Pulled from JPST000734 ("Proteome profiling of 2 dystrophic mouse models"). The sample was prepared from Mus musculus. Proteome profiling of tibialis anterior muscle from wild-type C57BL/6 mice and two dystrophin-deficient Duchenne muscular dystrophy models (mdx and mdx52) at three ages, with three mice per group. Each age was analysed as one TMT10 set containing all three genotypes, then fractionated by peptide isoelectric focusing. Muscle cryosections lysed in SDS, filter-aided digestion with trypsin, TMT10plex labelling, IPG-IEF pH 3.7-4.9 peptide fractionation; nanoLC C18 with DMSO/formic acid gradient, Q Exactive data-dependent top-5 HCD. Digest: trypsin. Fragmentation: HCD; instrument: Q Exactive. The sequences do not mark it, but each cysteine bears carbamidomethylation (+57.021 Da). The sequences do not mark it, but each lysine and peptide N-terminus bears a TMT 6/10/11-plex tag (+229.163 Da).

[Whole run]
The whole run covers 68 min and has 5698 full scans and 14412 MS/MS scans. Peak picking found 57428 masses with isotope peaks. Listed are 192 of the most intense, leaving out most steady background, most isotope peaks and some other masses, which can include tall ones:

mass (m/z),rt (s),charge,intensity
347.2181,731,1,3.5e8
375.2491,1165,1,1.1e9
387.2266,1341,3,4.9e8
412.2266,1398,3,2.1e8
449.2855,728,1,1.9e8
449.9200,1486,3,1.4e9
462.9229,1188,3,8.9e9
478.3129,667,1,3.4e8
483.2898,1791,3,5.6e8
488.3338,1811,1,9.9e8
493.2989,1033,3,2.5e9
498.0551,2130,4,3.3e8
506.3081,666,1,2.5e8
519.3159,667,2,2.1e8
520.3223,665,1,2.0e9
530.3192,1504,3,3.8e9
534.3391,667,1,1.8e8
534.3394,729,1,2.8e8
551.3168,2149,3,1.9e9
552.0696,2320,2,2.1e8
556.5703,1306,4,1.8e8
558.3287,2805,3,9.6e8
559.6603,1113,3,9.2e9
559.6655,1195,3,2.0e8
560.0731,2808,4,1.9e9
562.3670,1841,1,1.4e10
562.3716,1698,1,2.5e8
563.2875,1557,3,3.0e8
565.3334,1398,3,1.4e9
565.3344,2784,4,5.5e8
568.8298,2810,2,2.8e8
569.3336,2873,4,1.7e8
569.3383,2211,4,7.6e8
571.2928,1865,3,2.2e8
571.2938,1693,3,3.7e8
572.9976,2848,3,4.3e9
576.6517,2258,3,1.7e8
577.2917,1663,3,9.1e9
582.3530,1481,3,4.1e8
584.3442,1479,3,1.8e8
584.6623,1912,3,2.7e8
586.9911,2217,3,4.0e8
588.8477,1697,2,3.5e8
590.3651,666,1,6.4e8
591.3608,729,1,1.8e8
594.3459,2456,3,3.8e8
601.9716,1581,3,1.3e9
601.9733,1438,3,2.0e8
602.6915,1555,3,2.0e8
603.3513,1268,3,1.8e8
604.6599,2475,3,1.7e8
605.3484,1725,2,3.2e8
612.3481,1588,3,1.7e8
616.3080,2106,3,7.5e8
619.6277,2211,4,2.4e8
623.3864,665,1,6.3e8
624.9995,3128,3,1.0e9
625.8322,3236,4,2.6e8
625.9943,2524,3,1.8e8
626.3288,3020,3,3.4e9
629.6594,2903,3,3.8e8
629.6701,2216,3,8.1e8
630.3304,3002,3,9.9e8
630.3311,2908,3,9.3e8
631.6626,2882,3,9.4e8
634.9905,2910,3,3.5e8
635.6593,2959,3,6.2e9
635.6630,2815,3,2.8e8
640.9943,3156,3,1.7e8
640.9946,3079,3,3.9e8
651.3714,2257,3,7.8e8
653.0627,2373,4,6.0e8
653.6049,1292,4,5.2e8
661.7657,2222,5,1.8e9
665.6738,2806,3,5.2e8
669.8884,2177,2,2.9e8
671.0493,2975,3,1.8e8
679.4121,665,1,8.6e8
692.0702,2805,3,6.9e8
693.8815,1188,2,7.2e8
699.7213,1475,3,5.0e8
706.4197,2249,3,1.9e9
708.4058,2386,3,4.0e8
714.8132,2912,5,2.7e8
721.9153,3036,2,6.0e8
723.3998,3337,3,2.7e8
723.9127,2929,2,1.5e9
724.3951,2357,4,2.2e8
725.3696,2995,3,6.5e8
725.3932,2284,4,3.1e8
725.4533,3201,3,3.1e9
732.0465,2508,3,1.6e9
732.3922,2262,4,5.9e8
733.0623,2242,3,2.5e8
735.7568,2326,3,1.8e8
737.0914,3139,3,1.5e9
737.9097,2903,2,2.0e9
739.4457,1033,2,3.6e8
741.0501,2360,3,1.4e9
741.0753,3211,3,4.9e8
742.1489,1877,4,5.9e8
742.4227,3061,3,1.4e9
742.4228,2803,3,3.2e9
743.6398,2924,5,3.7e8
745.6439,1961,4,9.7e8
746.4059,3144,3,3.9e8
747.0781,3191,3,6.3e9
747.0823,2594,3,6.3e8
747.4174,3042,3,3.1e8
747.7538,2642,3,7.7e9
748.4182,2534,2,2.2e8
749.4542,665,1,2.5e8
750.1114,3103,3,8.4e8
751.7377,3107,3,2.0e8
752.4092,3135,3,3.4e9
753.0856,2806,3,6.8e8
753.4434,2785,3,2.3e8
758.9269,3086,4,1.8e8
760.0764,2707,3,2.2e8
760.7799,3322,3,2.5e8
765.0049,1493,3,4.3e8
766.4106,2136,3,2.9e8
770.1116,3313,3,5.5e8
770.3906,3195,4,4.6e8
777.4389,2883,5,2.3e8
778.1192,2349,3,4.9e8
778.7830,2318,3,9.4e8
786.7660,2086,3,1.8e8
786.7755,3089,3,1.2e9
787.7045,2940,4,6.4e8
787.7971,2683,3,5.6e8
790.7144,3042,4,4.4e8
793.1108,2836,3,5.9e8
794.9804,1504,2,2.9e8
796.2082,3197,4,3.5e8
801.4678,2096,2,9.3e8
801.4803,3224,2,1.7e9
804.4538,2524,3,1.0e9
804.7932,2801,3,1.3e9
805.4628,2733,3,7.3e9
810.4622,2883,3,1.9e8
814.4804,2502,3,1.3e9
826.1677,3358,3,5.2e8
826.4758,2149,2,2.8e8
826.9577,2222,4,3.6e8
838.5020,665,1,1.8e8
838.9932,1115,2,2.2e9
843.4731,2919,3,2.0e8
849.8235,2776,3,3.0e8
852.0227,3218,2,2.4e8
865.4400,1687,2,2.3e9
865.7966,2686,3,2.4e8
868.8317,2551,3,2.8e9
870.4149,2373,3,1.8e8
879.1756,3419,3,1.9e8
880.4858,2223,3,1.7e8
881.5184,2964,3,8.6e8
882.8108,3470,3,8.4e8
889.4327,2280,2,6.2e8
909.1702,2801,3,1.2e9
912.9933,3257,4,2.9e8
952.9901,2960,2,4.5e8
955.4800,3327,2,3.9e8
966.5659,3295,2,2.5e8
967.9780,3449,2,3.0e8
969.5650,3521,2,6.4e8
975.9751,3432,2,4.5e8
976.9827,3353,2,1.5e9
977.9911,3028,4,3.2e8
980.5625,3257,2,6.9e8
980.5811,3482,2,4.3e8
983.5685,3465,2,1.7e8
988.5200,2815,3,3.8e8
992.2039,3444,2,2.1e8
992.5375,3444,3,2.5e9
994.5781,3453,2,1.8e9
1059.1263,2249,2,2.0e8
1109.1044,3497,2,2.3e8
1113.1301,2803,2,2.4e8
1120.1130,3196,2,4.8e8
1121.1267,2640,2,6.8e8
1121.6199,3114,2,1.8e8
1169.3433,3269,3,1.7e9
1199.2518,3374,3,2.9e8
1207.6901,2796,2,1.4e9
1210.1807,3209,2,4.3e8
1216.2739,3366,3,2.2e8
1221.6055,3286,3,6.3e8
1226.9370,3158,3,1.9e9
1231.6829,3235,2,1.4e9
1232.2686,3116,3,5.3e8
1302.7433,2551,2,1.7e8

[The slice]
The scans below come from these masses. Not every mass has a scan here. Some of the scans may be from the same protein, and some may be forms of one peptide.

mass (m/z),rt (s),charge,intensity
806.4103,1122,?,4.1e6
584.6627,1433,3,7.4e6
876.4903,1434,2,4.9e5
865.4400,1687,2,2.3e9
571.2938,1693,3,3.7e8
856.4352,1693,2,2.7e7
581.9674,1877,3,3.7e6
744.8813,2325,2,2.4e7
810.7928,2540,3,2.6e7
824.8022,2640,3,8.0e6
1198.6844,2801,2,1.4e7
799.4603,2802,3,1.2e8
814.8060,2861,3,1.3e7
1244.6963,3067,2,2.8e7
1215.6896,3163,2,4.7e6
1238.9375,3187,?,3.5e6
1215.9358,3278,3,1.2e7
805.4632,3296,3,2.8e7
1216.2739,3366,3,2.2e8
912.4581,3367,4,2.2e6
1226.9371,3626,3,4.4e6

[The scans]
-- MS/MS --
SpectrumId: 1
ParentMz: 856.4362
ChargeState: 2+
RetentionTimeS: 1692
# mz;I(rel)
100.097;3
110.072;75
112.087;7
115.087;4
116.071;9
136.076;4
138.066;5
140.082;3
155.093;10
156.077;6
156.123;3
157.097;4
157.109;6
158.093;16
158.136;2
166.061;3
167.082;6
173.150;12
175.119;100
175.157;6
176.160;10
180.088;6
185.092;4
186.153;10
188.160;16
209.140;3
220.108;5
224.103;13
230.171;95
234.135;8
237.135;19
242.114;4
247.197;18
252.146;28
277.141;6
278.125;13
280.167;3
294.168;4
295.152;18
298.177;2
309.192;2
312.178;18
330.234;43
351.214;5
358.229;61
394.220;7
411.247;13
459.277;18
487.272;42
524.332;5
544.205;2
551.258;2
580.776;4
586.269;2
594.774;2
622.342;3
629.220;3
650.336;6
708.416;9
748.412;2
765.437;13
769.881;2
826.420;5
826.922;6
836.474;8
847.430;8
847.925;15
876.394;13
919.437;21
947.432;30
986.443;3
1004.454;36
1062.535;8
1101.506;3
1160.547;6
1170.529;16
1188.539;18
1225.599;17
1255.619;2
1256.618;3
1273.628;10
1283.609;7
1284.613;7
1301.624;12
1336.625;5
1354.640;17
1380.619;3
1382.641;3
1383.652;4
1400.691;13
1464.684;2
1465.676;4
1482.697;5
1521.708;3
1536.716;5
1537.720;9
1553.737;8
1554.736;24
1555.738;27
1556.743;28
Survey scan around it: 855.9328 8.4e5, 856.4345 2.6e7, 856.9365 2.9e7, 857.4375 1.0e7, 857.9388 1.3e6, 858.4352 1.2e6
Peptide candidates:
* QEYD(-h2o)EAGPSIVHR [75%]
* QEYDE(-h2o)AGPSIVHR [10%]
Source protein: Actin, alpha skeletal muscle (Acta1, P68134) (or a close relative)
Annotation, taking the likeliest candidate:
- 175.12: y1 +R
- 312.18: y2 +H
- 411.25: y3 +V
- 524.33: y4 +I
- 708.42: y6 +PS
- 765.44: y7 +G
- 836.47: y8 +A
- 1062.54: y10 +D(-h2o)E
- 1225.60: y11 +Y
- 1354.64: y12 +E
- 358.23: b1 +Q
- 487.27: b2 +E
- 650.34: b3 +Y
- 876.39: b5 +D(-h2o)E
- 947.43: b6 +A
- 1004.45: b7 +G
- 1101.51: b8 +P
- 1188.54: b9 +S
- 1301.62: b10 +I
- 1400.69: b11 +V
- 157.11: y1-H2O
- 158.09: y1-NH3
- 294.17: y2-H2O
- 295.15: y2-NH3
- 394.22: y3-NH3
- 748.41: y7-NH3
- 1336.63: y12-H2O
- 986.44: b7-H2O
- 1170.53: b9-H2O
- 1283.61: b10-H2O
- 330.23: a1
- 459.28: a2
- 622.34: a3
- 919.44: a6
- 1160.55: a9
- 1273.63: a10
- 847.43: p-H2O 2+
- 847.93: p-NH3 2+
- 157.10: int. PS-CO
- 167.08: int. PS-H2O
- 185.09: int. PS
- 209.14: int. VH-CO
- 224.10: int. GPS-H2O
- 237.14: int. VH
- 242.11: int. GPS
- 280.17: int. PSI-H2O
- 298.18: int. PSI
- 110.07: immonium H
- 112.09: immonium R-NH3
- 136.08: immonium Y
- 230.17: tag ion
- 1284.61: b10-H2O 13C

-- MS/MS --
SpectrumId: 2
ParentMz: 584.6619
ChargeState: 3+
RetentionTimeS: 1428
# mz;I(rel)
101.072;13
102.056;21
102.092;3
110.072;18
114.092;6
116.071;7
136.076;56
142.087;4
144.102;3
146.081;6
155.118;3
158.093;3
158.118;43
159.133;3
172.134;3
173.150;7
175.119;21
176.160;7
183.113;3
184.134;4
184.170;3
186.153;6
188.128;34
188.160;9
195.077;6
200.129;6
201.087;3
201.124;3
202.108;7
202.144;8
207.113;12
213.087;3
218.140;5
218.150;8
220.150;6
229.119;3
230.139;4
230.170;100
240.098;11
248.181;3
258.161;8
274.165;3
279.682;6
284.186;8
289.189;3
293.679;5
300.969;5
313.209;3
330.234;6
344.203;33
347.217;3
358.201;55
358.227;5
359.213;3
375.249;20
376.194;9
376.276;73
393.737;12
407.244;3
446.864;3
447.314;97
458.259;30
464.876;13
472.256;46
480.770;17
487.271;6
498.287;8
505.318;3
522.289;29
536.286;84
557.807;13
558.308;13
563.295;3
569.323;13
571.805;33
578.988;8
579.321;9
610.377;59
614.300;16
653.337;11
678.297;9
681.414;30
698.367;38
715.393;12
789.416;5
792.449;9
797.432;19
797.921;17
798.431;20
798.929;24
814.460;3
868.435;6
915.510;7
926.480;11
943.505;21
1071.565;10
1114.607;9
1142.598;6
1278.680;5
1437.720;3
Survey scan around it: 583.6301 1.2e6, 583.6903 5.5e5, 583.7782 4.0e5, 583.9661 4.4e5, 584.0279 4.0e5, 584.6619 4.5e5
Peptide candidates:
* ERAEVEQAYAK [99%]
Source protein: Cdc42-interacting protein 4 (Trip10, Q8CJ53)
Annotation:
- 376.28: y1 +K
- 447.31: y2 +A
- 610.38: y3 +Y
- 681.41: y4 +A
- 359.21: b1 +E
- 258.16: b2 2+ +R
- 293.68: b3 2+ +A
- 715.39: b4 +E
- 358.20: b4 2+
- 814.46: b5 +V
- 943.51: b6 +E
- 472.26: b6 2+
- 1071.57: b7 +Q
- 536.29: b7 2+
- 1142.60: b8 +A
- 571.81: b8 2+
- 653.34: b9 2+ +Y
- 792.45: y5-NH3
- 498.29: b2-NH3
- 569.32: b3-NH3
- 698.37: b4-NH3
- 797.43: b5-NH3
- 926.48: b6-NH3
- 563.30: b8-NH3 2+
- 915.51: a6
- 1114.61: a8
- 578.99: p-NH3 3+
- 201.09: int. AE
- 201.12: int. EV-CO
- 229.12: int. EV
- 101.07: immonium Q
- 102.06: immonium E
- 136.08: immonium Y
- 230.17: tag ion
- 579.32: p-NH3 3+ 13C
- 798.43: b5-NH3 13C

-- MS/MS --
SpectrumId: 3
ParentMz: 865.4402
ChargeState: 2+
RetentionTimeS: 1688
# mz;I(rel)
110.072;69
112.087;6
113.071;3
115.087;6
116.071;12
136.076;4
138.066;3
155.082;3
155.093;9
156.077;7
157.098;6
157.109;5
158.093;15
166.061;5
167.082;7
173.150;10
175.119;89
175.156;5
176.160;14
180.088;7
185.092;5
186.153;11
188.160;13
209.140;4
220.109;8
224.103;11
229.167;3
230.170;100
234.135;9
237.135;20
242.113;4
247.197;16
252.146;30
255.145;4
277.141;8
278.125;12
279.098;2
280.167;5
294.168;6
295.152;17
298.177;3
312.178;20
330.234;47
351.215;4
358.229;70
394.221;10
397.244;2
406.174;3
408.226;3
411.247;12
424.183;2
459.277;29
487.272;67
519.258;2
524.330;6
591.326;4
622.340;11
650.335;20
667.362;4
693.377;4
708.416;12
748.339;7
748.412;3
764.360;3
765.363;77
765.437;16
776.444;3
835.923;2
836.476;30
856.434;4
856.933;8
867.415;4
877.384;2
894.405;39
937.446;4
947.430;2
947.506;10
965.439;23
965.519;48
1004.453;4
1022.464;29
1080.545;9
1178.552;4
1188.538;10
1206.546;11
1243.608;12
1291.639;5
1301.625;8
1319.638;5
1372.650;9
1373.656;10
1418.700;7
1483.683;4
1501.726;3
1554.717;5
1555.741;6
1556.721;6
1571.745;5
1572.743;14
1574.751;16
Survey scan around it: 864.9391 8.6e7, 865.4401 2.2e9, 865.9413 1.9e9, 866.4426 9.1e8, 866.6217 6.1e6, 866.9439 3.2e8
Peptide candidates:
* QEYDEAGPSIVHR [99%]
Source protein: Actin, alpha skeletal muscle (Acta1, P68134) (or a close relative)
Annotation:
- 175.12: y1 +R
- 312.18: y2 +H
- 411.25: y3 +V
- 524.33: y4 +I
- 708.42: y6 +PS
- 765.44: y7 +G
- 836.48: y8 +A
- 965.52: y9 +E
- 1080.55: y10 +D
- 1243.61: y11 +Y
- 1372.65: y12 +E
- 358.23: b1 +Q
- 487.27: b2 +E
- 650.34: b3 +Y
- 765.36: b4 +D
- 894.41: b5 +E
- 965.44: b6 +A
- 1022.46: b7 +G
- 1206.55: b9 +PS
- 1319.64: b10 +I
- 1418.70: b11 +V
- 157.11: y1-H2O
- 158.09: y1-NH3
- 294.17: y2-H2O
- 295.15: y2-NH3
- 394.22: y3-NH3
- 748.41: y7-NH3
- 947.51: y9-H2O
- 748.34: b4-NH3
- 877.38: b5-NH3
- 947.43: b6-H2O
- 1004.45: b7-H2O
- 1188.54: b9-H2O
- 1301.63: b10-H2O
- 330.23: a1
- 459.28: a2
- 622.34: a3
- 937.45: a6
- 1178.55: a9
- 1291.64: a10
- 856.43: p-H2O 2+
- 856.93: p-NH3 2+
- 155.08: int. GP
- 157.10: int. PS-CO
- 167.08: int. PS-H2O
- 185.09: int. PS
- 209.14: int. VH-CO
- 224.10: int. GPS-H2O
- 237.14: int. VH
- 242.11: int. GPS
- 279.10: int. YD
- 280.17: int. PSI-H2O
- 298.18: int. PSI
- 397.24: int. PSIV
- 110.07: immonium H
- 112.09: immonium R-NH3
- 136.08: immonium Y
- 230.17: tag ion
- 1373.66: y12 13C

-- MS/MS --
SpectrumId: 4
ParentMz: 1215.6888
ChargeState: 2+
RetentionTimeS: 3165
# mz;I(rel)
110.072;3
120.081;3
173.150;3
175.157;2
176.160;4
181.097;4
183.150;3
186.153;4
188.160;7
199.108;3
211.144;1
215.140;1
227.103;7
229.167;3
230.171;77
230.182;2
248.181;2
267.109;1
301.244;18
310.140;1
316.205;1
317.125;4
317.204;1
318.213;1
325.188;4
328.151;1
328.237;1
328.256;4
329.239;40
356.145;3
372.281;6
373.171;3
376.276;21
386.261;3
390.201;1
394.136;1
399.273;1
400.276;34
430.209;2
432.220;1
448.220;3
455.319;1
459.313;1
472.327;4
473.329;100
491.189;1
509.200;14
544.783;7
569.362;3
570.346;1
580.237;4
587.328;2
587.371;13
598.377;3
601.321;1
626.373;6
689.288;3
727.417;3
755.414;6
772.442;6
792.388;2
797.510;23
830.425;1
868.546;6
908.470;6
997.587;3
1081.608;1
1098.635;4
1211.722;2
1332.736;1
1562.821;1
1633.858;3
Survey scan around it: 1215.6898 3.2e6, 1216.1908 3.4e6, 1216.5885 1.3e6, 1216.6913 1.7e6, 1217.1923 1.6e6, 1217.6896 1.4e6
Peptide candidates:
* VAPEEH(ox)PTLLTEAPLNPK [75%]
Source protein: Actin, alpha skeletal muscle (Acta1, P68134) (or a close relative), if the peptide is right
Annotation:
- 376.28: y1 +K
- 473.33: y2 +P
- 587.37: y3 +N
- 797.51: y5 +PL
- 868.55: y6 +A
- 997.59: y7 +E
- 1098.64: y8 +T
- 1211.72: y9 +L
- 329.24: b1 +V
- 400.28: b2 +A
- 626.37: b4 +PE
- 755.41: b5 +E
- 908.47: b6 +H(ox)
- 1332.74: b10
- 1562.82: b12 +TE
- 1633.86: b13 +A
- 455.32: y2-H2O
- 569.36: y3-H2O
- 570.35: y3-NH3
- 1081.61: y8-NH3
- 601.32: b9-H2O 2+
- 301.24: a1
- 372.28: a2
- 598.38: a4
- 727.42: a5
- 181.10: int. PT-H2O
- 183.15: int. PL-CO
- 199.11: int. PT
- 211.14: int. PL
- 215.14: int. TL
- 227.10: int. PE
- 325.19: int. PLN
- 356.15: int. PEE
- 509.20: int. PEEH(ox)
- 110.07: immonium H
- 230.17: tag ion

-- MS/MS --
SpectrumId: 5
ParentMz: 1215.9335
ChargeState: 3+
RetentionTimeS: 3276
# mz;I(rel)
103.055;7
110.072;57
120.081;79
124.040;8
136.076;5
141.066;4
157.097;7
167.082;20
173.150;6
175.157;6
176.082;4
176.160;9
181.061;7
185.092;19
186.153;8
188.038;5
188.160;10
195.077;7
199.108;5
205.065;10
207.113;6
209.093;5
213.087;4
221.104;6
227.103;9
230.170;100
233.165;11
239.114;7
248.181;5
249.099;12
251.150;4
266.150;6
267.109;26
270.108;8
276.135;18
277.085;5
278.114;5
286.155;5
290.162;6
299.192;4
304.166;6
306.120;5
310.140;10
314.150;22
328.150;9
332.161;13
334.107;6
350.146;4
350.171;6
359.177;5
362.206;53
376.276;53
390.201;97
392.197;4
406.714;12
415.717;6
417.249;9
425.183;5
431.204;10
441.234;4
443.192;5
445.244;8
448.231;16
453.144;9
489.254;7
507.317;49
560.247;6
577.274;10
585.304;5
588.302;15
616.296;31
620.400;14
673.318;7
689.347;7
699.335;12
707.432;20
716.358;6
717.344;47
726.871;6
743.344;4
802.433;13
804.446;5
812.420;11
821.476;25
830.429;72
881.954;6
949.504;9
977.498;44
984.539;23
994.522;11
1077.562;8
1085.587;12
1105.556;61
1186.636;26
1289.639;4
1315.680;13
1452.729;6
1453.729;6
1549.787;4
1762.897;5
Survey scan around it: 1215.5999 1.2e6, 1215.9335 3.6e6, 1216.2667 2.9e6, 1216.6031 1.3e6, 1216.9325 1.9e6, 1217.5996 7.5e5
Peptide candidates: no reliable match

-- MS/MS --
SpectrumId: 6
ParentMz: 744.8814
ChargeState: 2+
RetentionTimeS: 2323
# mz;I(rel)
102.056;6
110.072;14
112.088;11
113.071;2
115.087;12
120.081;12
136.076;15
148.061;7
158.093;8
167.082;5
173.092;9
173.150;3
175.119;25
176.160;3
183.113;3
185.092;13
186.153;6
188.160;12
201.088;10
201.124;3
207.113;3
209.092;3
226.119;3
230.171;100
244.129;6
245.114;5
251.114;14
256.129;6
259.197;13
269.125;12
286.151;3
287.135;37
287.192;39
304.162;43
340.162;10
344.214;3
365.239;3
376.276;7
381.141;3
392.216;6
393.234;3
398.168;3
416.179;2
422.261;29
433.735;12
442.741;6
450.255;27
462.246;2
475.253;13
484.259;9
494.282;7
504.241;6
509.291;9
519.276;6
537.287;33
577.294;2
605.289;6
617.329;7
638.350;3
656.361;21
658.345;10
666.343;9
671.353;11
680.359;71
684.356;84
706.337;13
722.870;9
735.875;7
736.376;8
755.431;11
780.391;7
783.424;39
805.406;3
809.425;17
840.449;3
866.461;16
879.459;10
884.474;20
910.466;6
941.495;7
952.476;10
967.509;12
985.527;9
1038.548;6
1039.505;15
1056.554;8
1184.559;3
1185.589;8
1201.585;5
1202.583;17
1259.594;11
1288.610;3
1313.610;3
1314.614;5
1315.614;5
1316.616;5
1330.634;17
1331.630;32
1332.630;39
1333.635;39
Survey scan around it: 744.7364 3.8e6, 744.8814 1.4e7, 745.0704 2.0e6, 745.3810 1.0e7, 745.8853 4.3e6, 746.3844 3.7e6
Peptide candidates:
* GYSFVTTAERE [99%]
Source protein: Actin, alpha skeletal muscle (Acta1, P68134) (or a close relative)
Annotation:
- 148.06: y1 +E
- 304.16: y2 +R
- 504.24: y4 +AE
- 605.29: y5 +T
- 706.34: y6 +T
- 805.41: y7 +V
- 952.48: y8 +F
- 1039.51: y9 +S
- 287.19: b1 +G
- 450.26: b2 +Y
- 537.29: b3 +S
- 684.36: b4 +F
- 783.42: b5 +V
- 884.47: b6 +T
- 985.53: b7 +T
- 1056.55: b8 +A
- 1185.59: b9 +E
- 671.35: b10 2+ +R
- 286.15: y2-H2O
- 287.14: y2-NH3
- 416.18: y3-NH3
- 1184.56: y10-H2O
- 519.28: b3-H2O
- 666.34: b4-H2O
- 866.46: b6-H2O
- 967.51: b7-H2O
- 1038.55: b8-H2O
- 259.20: a1
- 422.26: a2
- 509.29: a3
- 656.36: a4
- 755.43: a5
- 735.88: p-H2O 2+
- 173.09: int. TA
- 183.11: int. VT-H2O
- 201.09: int. AE
- 201.12: int. VT
- 102.06: immonium E
- 112.09: immonium R-NH3
- 120.08: immonium F
- 136.08: immonium Y
- 230.17: tag ion
- 736.38: p-H2O 2+ 13C

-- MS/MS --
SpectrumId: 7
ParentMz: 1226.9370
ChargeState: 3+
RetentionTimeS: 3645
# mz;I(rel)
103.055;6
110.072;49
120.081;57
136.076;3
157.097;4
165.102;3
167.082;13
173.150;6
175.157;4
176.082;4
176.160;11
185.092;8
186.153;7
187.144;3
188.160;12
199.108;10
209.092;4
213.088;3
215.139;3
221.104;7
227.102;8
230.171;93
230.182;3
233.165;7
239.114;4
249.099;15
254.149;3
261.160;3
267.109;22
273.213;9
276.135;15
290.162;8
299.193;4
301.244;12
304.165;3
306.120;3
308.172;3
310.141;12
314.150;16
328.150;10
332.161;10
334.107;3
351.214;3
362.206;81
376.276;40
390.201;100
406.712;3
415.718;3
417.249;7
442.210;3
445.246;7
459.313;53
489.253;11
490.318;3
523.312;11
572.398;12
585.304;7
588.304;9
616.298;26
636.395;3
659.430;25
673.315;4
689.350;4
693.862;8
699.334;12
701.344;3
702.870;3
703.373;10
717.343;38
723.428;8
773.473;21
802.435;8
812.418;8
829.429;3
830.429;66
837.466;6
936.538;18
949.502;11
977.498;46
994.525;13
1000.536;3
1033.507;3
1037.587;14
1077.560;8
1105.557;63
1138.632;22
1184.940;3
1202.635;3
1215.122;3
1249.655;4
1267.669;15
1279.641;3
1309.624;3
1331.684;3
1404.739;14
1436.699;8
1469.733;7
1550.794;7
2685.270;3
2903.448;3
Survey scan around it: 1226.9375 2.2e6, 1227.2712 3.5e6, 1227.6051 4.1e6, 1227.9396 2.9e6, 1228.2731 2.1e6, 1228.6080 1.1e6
Peptide candidates:
* CPETLFQPSFIGM(ox)ESAGIHETTYNSIM(ox)K [99%]
Source protein: Actin, alpha skeletal muscle (Acta1, P68134) (or a close relative)
Annotation:
- 376.28: y1 +K
- 523.31: y2 +M(ox)
- 636.40: y3 +I
- 723.43: y4 +S
- 837.47: y5 +N
- 1000.54: y6 +Y
- 1202.64: y8 +TT
- 1331.68: y9 +E
- 390.20: b1 +C
- 616.30: b3 +PE
- 717.34: b4 +T
- 830.43: b5 +L
- 977.50: b6 +F
- 1105.56: b7 +Q
- 1436.70: b10 +PSF
- 459.31: y2-CH4SO
- 572.40: y3-CH4SO
- 659.43: y4-CH4SO
- 773.47: y5-CH4SO
- 936.54: y6-CH4SO
- 1037.59: y7-CH4SO
- 1138.63: y8-CH4SO
- 1267.67: y9-CH4SO
- 1404.74: y10-CH4SO
- 2685.27: y22-NH3
- 699.33: b4-H2O
- 812.42: b5-H2O
- 362.21: a1
- 588.30: a3
- 689.35: a4
- 802.44: a5
- 949.50: a6
- 1077.56: a7
- 157.10: int. PS-CO
- 167.08: int. PS-H2O
- 185.09: int. PS
- 187.14: int. TL-CO
- 199.11: int. PE-CO
- 209.09: int. PE-H2O
- 215.14: int. TL
- 227.10: int. PE
- 233.17: int. LF-CO
- 239.11: int. HE-CO
- 249.10: int. HE-H2O
- 261.16: int. LF
- 267.11: int. HE
- 276.14: int. FQ
- 308.17: int. GIH
- 310.14: int. PET-H2O
- 314.15: int. PSF-H2O
- 328.15: int. PET
- 332.16: int. PSF
- 334.11: int. GM(ox)E
- 445.25: int. PSFI
- 110.07: immonium H
- 120.08: immonium F
- 136.08: immonium Y
- 230.17: tag ion

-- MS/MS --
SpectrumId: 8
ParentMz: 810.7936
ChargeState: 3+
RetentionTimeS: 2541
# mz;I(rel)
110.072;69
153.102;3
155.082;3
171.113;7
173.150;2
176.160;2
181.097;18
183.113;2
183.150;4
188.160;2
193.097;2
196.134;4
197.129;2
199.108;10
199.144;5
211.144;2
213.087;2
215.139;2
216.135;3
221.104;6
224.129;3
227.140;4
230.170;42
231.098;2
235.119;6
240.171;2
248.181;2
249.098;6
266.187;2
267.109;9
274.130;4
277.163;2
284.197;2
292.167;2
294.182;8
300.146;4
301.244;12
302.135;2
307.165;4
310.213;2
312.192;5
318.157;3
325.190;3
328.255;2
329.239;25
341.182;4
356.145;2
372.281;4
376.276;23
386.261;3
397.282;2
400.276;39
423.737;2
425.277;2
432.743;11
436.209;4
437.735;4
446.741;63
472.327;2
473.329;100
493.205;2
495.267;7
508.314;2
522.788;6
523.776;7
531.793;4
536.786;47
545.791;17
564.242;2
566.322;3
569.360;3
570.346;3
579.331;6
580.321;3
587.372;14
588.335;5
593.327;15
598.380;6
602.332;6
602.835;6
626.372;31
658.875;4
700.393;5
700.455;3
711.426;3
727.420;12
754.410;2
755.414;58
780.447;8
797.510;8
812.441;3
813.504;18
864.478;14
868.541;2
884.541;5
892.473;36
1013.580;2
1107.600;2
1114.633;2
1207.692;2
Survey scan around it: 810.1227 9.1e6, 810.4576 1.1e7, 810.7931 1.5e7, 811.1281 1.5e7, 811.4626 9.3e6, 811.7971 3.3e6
Peptide candidates:
* VAPEEHPTLLTEAP(ox)LNPK [75%]
Source protein: Actin, alpha skeletal muscle (Acta1, P68134) (or a close relative), if the peptide is right
Annotation:
- 376.28: y1 +K
- 473.33: y2 +P
- 587.37: y3 +N
- 700.46: y4 +L
- 813.50: y5 +P(ox)
- 884.54: y6 +A
- 1013.58: y7 +E
- 1114.63: y8 +T
- 329.24: b1 +V
- 400.28: b2 +A
- 626.37: b4 +PE
- 755.41: b5 +E
- 892.47: b6 +H
- 446.74: b6 2+
- 495.27: b7 2+ +P
- 545.79: b8 2+ +T
- 602.33: b9 2+ +L
- 658.88: b10 2+ +L
- 569.36: y3-H2O
- 570.35: y3-NH3
- 437.74: b6-H2O 2+
- 536.79: b8-H2O 2+
- 593.33: b9-H2O 2+
- 700.39: b11-H2O 2+
- 301.24: a1
- 372.28: a2
- 598.38: a4
- 727.42: a5
- 864.48: a6
- 171.11: int. PT-CO
- 181.10: int. PT-H2O
- 197.13: int. TL-H2O
- 199.11: int. PT
- 199.14: int. P(ox)L-CO
- 213.09: int. TE-H2O
- 215.14: int. TL
- 227.14: int. P(ox)L
- 231.10: int. TE
- 235.12: int. HP
- 249.10: int. EH-H2O
- 267.11: int. EH
- 294.18: int. PTL-H2O
- 302.14: int. TEA
- 312.19: int. PTL
- 325.19: int. LNP
- 341.18: int. P(ox)LN
- 356.15: int. PEE
- 425.28: int. PTLL
- 493.21: int. PEEH
- 110.07: immonium H
- 230.17: tag ion
- 602.84: b9 2+ 13C

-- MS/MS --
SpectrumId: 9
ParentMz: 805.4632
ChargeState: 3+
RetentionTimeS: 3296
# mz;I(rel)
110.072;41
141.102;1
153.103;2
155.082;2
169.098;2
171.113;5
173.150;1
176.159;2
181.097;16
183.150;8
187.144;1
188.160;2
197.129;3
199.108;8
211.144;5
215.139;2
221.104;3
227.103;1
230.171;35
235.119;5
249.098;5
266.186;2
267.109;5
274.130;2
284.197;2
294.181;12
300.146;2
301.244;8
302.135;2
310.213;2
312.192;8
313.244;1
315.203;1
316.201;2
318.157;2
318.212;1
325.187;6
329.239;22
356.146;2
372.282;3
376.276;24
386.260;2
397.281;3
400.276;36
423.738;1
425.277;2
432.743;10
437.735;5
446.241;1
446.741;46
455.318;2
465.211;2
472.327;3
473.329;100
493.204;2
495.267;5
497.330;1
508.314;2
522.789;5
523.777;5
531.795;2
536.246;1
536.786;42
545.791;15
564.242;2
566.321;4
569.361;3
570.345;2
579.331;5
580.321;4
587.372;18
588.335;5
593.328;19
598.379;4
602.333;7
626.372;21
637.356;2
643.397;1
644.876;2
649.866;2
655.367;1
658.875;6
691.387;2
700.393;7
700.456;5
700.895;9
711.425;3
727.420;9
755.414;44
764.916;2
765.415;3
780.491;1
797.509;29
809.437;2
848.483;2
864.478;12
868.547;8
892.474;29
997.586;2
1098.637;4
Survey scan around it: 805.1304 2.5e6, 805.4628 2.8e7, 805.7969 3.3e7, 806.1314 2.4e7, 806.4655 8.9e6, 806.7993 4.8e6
Peptide candidates:
* VAPEEHPTLLTEAPLNPK [99%]
Source protein: Actin, alpha skeletal muscle (Acta1, P68134) (or a close relative)
Annotation:
- 376.28: y1 +K
- 473.33: y2 +P
- 587.37: y3 +N
- 700.46: y4 +L
- 797.51: y5 +P
- 868.55: y6 +A
- 997.59: y7 +E
- 1098.64: y8 +T
- 329.24: b1 +V
- 400.28: b2 +A
- 497.33: b3 +P
- 626.37: b4 +E
- 755.41: b5 +E
- 892.47: b6 +H
- 446.74: b6 2+
- 495.27: b7 2+ +P
- 545.79: b8 2+ +T
- 602.33: b9 2+ +L
- 658.88: b10 2+ +L
- 809.44: b13 2+ +TEA
- 455.32: y2-H2O
- 569.36: y3-H2O
- 570.35: y3-NH3
- 437.74: b6-H2O 2+
- 536.79: b8-H2O 2+
- 593.33: b9-H2O 2+
- 649.87: b10-H2O 2+
- 700.39: b11-H2O 2+
- 764.92: b12-H2O 2+
- 301.24: a1
- 372.28: a2
- 598.38: a4
- 727.42: a5
- 864.48: a6
- 141.10: int. AP-CO
- 169.10: int. AP
- 171.11: int. PT-CO
- 181.10: int. PT-H2O
- 183.15: int. PL-CO
- 187.14: int. TL-CO
- 197.13: int. TL-H2O
- 199.11: int. PT
- 211.14: int. PL
- 215.14: int. TL
- 227.10: int. PE
- 235.12: int. HP
- 249.10: int. EH-H2O
- 267.11: int. EH
- 294.18: int. PTL-H2O
- 302.14: int. TEA
- 312.19: int. PTL
- 325.19: int. PLN
- 356.15: int. PEE
- 425.28: int. PTLL
- 465.21: int. EHPT
- 493.20: int. PEEH
- 655.37: int. PTLLTE
- 110.07: immonium H
- 230.17: tag ion
- 700.90: b11-H2O 2+ 13C
- 765.42: b12-H2O 2+ 13C

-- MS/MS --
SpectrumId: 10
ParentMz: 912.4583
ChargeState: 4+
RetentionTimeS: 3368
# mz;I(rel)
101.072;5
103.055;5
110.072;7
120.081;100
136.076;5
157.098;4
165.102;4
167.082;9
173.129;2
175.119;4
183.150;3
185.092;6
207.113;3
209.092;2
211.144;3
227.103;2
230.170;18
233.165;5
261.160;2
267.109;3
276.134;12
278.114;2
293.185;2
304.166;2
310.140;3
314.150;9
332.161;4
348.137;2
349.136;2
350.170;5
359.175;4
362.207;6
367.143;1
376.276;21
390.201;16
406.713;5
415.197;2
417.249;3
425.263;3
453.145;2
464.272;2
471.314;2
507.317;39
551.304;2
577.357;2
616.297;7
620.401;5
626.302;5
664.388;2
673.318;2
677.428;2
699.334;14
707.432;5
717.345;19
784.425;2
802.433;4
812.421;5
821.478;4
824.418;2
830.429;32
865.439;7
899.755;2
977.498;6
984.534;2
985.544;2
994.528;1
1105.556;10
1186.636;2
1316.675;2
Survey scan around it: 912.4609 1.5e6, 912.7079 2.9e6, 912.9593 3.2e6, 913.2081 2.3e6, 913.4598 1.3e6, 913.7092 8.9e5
Relative to scan 7, this peptide measures about 31.99 Da lighter. Shared peaks include scan 7's b1, b3, b4, b5, b6, b7 and y1.
Peptide candidates:
* CPETLFQPSFIGMESAGIHETTYNSIMK [90%]
Source protein: Actin, alpha skeletal muscle (Acta1, P68134) (or a close relative)
Annotation:
- 376.28: y1 +K
- 507.32: y2 +M
- 620.40: y3 +I
- 707.43: y4 +S
- 821.48: y5 +N
- 984.53: y6 +Y
- 1186.64: y8 +TT
- 390.20: b1 +C
- 616.30: b3 +PE
- 717.35: b4 +T
- 830.43: b5 +L
- 977.50: b6 +F
- 1105.56: b7 +Q
- 699.33: b4-H2O
- 812.42: b5-H2O
- 362.21: a1
- 802.43: a5
- 157.10: int. PS-CO
- 167.08: int. PS-H2O
- 185.09: int. PS
- 209.09: int. PE-H2O
- 227.10: int. PE
- 233.17: int. LF-CO
- 261.16: int. LF
- 267.11: int. HE
- 276.13: int. FQ
- 278.11: int. YN
- 314.15: int. PSF-H2O
- 332.16: int. PSF
- 101.07: immonium Q
- 110.07: immonium H
- 120.08: immonium F
- 136.08: immonium Y
- 230.17: tag ion
- 985.54: y6 13C

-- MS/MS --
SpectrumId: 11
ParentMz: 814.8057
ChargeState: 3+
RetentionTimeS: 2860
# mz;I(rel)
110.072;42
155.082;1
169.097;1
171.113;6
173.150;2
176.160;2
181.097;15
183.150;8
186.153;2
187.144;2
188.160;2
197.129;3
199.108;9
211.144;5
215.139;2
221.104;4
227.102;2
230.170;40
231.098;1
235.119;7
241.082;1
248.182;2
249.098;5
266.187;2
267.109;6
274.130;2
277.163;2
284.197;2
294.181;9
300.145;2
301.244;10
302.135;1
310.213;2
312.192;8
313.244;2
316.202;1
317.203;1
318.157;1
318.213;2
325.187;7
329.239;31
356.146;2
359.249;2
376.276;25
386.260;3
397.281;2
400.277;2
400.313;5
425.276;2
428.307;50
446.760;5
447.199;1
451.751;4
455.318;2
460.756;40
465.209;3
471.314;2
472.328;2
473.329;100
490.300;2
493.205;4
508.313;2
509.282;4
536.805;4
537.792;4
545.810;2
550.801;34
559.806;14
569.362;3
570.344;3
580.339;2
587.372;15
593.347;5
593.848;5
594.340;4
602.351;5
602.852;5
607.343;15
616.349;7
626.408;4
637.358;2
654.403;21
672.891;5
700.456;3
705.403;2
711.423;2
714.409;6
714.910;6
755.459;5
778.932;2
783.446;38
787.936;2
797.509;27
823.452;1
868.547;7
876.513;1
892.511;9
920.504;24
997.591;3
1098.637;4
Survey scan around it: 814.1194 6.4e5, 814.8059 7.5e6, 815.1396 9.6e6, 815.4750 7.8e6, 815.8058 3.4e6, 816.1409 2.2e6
Against scan 9, the neutral mass is about 28.03 Da heavier. Shared peaks include that scan's y1, y2, y3, y4, y5, y6, y7 and y8. Moved by the same mass, divided by the ion's charge: that scan's b5 to 783.45, b6 to 920.50, b6 2+ to 460.76, b7 2+ to 509.28, b8 2+ to 559.81.
Peptide candidates:
* VAPE(me)E(me)HPTLLTEAPLNPK [90%]
Source protein: Actin, alpha skeletal muscle (Acta1, P68134) (or a close relative)
Annotation:
- 376.28: y1 +K
- 473.33: y2 +P
- 587.37: y3 +N
- 700.46: y4 +L
- 797.51: y5 +P
- 868.55: y6 +A
- 997.59: y7 +E
- 1098.64: y8 +T
- 329.24: b1 +V
- 400.28: b2 +A
- 783.45: b5 +PE(me)E(me)
- 920.50: b6 +H
- 460.76: b6 2+
- 509.28: b7 2+ +P
- 559.81: b8 2+ +T
- 616.35: b9 2+ +L
- 672.89: b10 2+ +L
- 787.94: b12 2+ +TE
- 823.45: b13 2+ +A
- 359.25: y1-NH3
- 455.32: y2-H2O
- 569.36: y3-H2O
- 570.34: y3-NH3
- 451.75: b6-H2O 2+
- 550.80: b8-H2O 2+
- 607.34: b9-H2O 2+
- 714.41: b11-H2O 2+
- 778.93: b12-H2O 2+
- 301.24: a1
- 892.51: a6
- 169.10: int. AP
- 171.11: int. PT-CO
- 181.10: int. PT-H2O
- 183.15: int. PL-CO
- 187.14: int. TL-CO
- 197.13: int. TL-H2O
- 199.11: int. PT
- 211.14: int. PL
- 215.14: int. TL
- 231.10: int. TE
- 235.12: int. HP
- 294.18: int. PTL-H2O
- 302.14: int. TEA
- 312.19: int. PTL
- 325.19: int. PLN
- 425.28: int. PTLL
- 110.07: immonium H
- 230.17: tag ion
- 714.91: b11-H2O 2+ 13C

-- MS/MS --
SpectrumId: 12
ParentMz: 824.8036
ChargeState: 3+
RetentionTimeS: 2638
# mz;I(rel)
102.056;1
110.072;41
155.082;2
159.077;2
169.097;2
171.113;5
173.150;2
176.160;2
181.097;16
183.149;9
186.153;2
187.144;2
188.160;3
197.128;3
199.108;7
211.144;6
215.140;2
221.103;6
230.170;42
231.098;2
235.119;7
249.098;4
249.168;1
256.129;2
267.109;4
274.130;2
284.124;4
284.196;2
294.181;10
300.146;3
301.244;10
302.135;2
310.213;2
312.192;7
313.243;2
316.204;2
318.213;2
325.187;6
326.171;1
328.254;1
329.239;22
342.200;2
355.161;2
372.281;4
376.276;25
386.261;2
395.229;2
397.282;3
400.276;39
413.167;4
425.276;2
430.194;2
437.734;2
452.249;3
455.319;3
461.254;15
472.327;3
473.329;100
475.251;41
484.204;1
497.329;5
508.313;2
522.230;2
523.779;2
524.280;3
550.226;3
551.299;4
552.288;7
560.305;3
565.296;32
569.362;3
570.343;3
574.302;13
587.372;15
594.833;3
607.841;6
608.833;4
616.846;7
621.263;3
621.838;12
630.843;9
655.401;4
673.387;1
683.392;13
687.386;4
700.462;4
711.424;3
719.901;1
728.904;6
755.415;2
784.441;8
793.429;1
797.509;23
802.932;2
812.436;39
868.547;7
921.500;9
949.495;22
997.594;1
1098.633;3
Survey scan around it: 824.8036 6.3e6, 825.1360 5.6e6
Peptide candidates:
* VAPE(me)E(me)HPMLLTEAPLNPK [75%]
Source protein: a variant or close relative of Actin, alpha skeletal muscle (Acta1, P68134), if the peptide is right
Annotation:
- 376.28: y1 +K
- 473.33: y2 +P
- 587.37: y3 +N
- 700.46: y4 +L
- 797.51: y5 +P
- 868.55: y6 +A
- 997.59: y7 +E
- 1098.63: y8 +T
- 329.24: b1 +V
- 400.28: b2 +A
- 497.33: b3 +P
- 802.93: b12 2+
- 455.32: y2-H2O
- 569.36: y3-H2O
- 570.34: y3-NH3
- 301.24: a1
- 372.28: a2
- 284.12: int. TEA-H2O
- 302.14: int. TEA
- 325.19: int. PLN
- 102.06: immonium E
- 110.07: immonium H
- 230.17: tag ion

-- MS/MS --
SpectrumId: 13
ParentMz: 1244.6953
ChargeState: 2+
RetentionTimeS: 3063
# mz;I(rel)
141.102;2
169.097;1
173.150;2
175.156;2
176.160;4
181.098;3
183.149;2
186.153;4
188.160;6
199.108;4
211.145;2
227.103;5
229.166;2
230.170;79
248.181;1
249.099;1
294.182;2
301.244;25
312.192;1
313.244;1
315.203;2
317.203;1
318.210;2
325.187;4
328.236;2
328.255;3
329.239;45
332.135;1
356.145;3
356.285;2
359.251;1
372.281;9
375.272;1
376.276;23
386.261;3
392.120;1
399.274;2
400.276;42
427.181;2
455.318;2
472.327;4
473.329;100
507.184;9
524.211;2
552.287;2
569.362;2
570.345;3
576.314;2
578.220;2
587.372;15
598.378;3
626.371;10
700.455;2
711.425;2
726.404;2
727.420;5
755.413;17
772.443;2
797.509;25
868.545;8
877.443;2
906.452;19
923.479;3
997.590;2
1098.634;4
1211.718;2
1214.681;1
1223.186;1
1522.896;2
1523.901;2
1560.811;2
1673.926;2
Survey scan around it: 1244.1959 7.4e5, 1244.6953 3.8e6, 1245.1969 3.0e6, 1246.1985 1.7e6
Peptide candidates: unknown

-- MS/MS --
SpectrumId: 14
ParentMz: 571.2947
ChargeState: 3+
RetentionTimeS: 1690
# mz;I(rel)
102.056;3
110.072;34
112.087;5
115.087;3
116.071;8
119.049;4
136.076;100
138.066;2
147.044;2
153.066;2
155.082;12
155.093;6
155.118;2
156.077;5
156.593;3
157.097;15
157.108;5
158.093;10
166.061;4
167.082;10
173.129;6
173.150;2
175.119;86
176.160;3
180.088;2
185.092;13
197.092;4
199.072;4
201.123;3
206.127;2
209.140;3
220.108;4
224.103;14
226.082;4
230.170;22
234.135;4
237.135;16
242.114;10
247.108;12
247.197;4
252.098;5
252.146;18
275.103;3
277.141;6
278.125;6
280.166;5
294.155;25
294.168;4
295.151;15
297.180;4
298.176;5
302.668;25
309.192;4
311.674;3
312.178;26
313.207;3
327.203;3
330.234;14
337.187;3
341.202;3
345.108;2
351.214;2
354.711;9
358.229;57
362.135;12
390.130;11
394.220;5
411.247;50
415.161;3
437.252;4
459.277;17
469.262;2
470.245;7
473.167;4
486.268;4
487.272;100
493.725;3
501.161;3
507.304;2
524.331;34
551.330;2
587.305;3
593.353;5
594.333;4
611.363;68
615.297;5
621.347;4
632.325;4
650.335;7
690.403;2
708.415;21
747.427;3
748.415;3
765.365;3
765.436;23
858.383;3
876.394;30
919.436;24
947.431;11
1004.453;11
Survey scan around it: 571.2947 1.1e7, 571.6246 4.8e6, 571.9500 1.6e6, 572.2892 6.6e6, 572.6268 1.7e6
Relative to scan 3, this peptide measures about 18.00 Da lighter. Recurring here: that scan's b3, b4, y1, y2, y3, y4, y6 and y7. Shifted by that mass: that scan's b5 to 876.39, b6 to 947.43, b7 to 1004.45.
Peptide candidates:
* QEYDE(-h2o)AGPSIVHR [55%]
* QEYD(-h2o)EAGPSIVHR [35%]
Source protein: Actin, alpha skeletal muscle (Acta1, P68134) (or a close relative)
Annotation, taking the likeliest candidate:
- 175.12: y1 +R
- 312.18: y2 +H
- 156.59: y2 2+
- 411.25: y3 +V
- 206.13: y3 2+
- 524.33: y4 +I
- 611.36: y5 +S
- 708.42: y6 +P
- 354.71: y6 2+
- 765.44: y7 +G
- 358.23: b1 +Q
- 487.27: b2 +E
- 650.34: b3 +Y
- 765.37: b4 +D
- 876.39: b5 +E(-h2o)
- 947.43: b6 +A
- 1004.45: b7 +G
- 157.11: y1-H2O
- 158.09: y1-NH3
- 294.17: y2-H2O
- 295.15: y2-NH3
- 394.22: y3-NH3
- 507.30: y4-NH3
- 593.35: y5-H2O
- 594.33: y5-NH3
- 297.18: y5-H2O 2+
- 690.40: y6-H2O
- 747.43: y7-H2O
- 748.42: y7-NH3
- 469.26: b2-H2O
- 470.25: b2-NH3
- 632.33: b3-H2O
- 858.38: b5-H2O
- 330.23: a1
- 459.28: a2
- 919.44: a6
- 155.08: int. GP
- 157.10: int. PS-CO
- 167.08: int. PS-H2O
- 173.13: int. SI-CO
- 185.09: int. PS
- 201.12: int. SI
- 209.14: int. VH-CO
- 224.10: int. GPS-H2O
- 237.14: int. VH
- 242.11: int. GPS
- 280.17: int. PSI-H2O
- 298.18: int. PSI
- 390.13: int. YDE(-h2o)
- 437.25: int. SIVH
- 102.06: immonium E
- 110.07: immonium H
- 112.09: immonium R-NH3
- 136.08: immonium Y
- 230.17: tag ion

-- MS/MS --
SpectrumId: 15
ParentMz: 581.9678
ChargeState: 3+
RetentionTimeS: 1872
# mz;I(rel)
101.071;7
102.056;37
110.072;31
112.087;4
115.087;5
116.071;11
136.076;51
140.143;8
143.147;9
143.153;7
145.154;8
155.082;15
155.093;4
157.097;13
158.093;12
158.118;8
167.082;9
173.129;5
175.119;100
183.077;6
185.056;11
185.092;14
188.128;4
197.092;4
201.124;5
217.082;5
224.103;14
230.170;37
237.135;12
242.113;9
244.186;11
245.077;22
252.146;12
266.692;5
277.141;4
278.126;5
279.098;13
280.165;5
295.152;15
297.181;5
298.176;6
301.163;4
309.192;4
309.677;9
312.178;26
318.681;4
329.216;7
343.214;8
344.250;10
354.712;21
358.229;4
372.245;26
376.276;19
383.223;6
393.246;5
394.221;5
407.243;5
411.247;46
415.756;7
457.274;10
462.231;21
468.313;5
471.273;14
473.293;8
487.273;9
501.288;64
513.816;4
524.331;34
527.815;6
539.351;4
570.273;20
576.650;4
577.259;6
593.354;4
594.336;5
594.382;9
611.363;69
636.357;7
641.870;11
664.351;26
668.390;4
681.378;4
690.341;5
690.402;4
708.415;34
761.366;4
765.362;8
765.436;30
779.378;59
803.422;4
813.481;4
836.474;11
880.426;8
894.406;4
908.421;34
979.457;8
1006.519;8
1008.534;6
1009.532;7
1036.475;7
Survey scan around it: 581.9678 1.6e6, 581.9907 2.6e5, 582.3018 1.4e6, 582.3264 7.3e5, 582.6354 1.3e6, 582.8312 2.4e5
Relative to scan 3, this peptide measures about 14.02 Da heavier. Shared peaks include scan 3's b1, y1, y2, y3, y4, y6, y7 and y8. Shifted by that mass: scan 3's b2 to 501.29, b3 to 664.35, b4 to 779.38, b5 to 908.42, b6 to 979.46.
Peptide candidates:
* QE(me)YDEAGPSIVHR [85%]
Source protein: Actin, alpha skeletal muscle (Acta1, P68134) (or a close relative)
Annotation:
- 175.12: y1 +R
- 312.18: y2 +H
- 411.25: y3 +V
- 524.33: y4 +I
- 611.36: y5 +S
- 708.42: y6 +P
- 354.71: y6 2+
- 765.44: y7 +G
- 383.22: y7 2+
- 836.47: y8 +A
- 358.23: b1 +Q
- 501.29: b2 +E(me)
- 664.35: b3 +Y
- 779.38: b4 +D
- 908.42: b5 +E
- 979.46: b6 +A
- 1036.48: b7 +G
- 158.09: y1-NH3
- 295.15: y2-NH3
- 394.22: y3-NH3
- 593.35: y5-H2O
- 594.34: y5-NH3
- 297.18: y5-H2O 2+
- 690.40: y6-H2O
- 761.37: b4-H2O
- 473.29: a2
- 636.36: a3
- 880.43: a5
- 155.08: int. GP
- 157.10: int. PS-CO
- 167.08: int. PS-H2O
- 173.13: int. SI-CO
- 185.09: int. PS
- 201.12: int. SI
- 217.08: int. DE-CO
- 224.10: int. GPS-H2O
- 237.14: int. VH
- 242.11: int. GPS
- 245.08: int. DE
- 279.10: int. YD
- 280.17: int. PSI-H2O
- 298.18: int. PSI
- 101.07: immonium Q
- 102.06: immonium E
- 110.07: immonium H
- 112.09: immonium R-NH3
- 136.08: immonium Y
- 230.17: tag ion

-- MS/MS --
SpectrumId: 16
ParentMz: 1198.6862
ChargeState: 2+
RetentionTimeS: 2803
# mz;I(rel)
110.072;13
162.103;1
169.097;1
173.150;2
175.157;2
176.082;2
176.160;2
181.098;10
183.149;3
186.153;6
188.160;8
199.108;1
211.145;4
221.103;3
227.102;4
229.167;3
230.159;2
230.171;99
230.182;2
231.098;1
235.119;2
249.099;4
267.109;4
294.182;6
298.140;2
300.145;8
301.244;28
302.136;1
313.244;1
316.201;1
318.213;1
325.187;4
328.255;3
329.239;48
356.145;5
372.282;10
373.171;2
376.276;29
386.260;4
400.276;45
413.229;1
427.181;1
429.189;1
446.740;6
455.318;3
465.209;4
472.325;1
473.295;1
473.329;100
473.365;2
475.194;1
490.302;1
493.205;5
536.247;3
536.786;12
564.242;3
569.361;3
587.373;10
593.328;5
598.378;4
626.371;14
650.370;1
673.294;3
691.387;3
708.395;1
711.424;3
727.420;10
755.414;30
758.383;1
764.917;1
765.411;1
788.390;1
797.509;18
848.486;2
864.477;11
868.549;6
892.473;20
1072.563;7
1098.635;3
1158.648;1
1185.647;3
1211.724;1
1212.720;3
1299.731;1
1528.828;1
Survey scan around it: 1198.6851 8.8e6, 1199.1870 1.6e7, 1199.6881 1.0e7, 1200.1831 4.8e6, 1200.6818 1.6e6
Against scan 9, the neutral mass is about 18.01 Da lighter. Recurring here: that scan's b5, b6, y1, y2, y3, y5, y6 and y8. Moved by the same mass, divided by the ion's charge: scan 9's b9 2+ to 593.33.
Peptide candidates:
* VAPEEHPT(-h2o)LLTEAPLNPK [90%]
Source protein: Actin, alpha skeletal muscle (Acta1, P68134) (or a close relative)
Annotation:
- 376.28: y1 +K
- 473.33: y2 +P
- 587.37: y3 +N
- 797.51: y5 +PL
- 868.55: y6 +A
- 1098.64: y8 +TE
- 1211.72: y9 +L
- 329.24: b1 +V
- 400.28: b2 +A
- 626.37: b4 +PE
- 755.41: b5 +E
- 892.47: b6 +H
- 1072.56: b8 +PT(-h2o)
- 1185.65: b9 +L
- 593.33: b9 2+
- 1528.83: b12 +LTE
- 764.92: b12 2+
- 455.32: y2-H2O
- 569.36: y3-H2O
- 691.39: b11-H2O 2+
- 301.24: a1
- 372.28: a2
- 598.38: a4
- 727.42: a5
- 864.48: a6
- 169.10: int. AP
- 181.10: int. PT(-h2o)
- 183.15: int. PL-CO
- 199.11: int. PE-CO
- 211.15: int. PL
- 227.10: int. PE
- 231.10: int. TE
- 235.12: int. HP
- 249.10: int. EH-H2O
- 267.11: int. EH
- 294.18: int. PT(-h2o)L
- 298.14: int. APE
- 302.14: int. TEA
- 325.19: int. PLN
- 356.15: int. PEE
- 427.18: int. APEE
- 493.21: int. PEEH
- 673.29: int. PEEHPT(-h2o)
- 110.07: immonium H
- 230.17: tag ion

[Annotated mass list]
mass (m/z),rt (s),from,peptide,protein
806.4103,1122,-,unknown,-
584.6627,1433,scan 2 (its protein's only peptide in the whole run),ERAEVEQAYAK,Trip10 (rests on one peptide)
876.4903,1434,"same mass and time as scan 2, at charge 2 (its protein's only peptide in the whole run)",ERAEVEQAYAK,Trip10 (rests on one peptide)
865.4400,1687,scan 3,QEYDEAGPSIVHR,Acta1 (or a close relative)
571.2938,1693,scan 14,QEYDE(-h2o)AGPSIVHR (site uncertain),Acta1 (or a close relative)
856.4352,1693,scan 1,QEYD(-h2o)EAGPSIVHR (site uncertain),Acta1 (or a close relative)
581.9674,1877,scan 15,QE(me)YDEAGPSIVHR,Acta1 (or a close relative)
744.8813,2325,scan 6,GYSFVTTAERE,Acta1 (or a close relative)
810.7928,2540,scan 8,VAPEEHPTLLTEAP(ox)LNPK (uncertain),"Acta1 (or a close relative), if the peptide is right"
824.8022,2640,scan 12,VAPE(me)E(me)HPMLLTEAPLNPK (uncertain),"a variant or close relative of Acta1, if the peptide is right"
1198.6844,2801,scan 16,VAPEEHPT(-h2o)LLTEAPLNPK,Acta1 (or a close relative)
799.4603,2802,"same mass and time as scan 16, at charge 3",VAPEEHPT(-h2o)LLTEAPLNPK,Acta1 (or a close relative)
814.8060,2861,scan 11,VAPE(me)E(me)HPTLLTEAPLNPK,Acta1 (or a close relative)
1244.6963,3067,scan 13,unknown,-
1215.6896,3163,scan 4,VAPEEH(ox)PTLLTEAPLNPK (uncertain),"Acta1 (or a close relative), if the peptide is right"
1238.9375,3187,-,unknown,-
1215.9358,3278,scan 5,unknown,-
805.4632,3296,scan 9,VAPEEHPTLLTEAPLNPK,Acta1 (or a close relative)
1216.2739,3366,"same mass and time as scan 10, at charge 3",CPETLFQPSFIGMESAGIHETTYNSIMK,Acta1 (or a close relative)
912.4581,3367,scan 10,CPETLFQPSFIGMESAGIHETTYNSIMK,Acta1 (or a close relative)
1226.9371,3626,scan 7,CPETLFQPSFIGM(ox)ESAGIHETTYNSIM(ox)K,Acta1 (or a close relative)

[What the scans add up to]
- Scans 1, 3, 6, 7, 9, 10, 11, 14, 15 and 16: 4 peptides of Actin, alpha skeletal muscle (Acta1, P68134). These scans cover residues 98-115, 199-209, 259-286 and 362-374 of its 377 residues. Each could also come from a close relative. Scans 4, 8 and 12 may belong here too.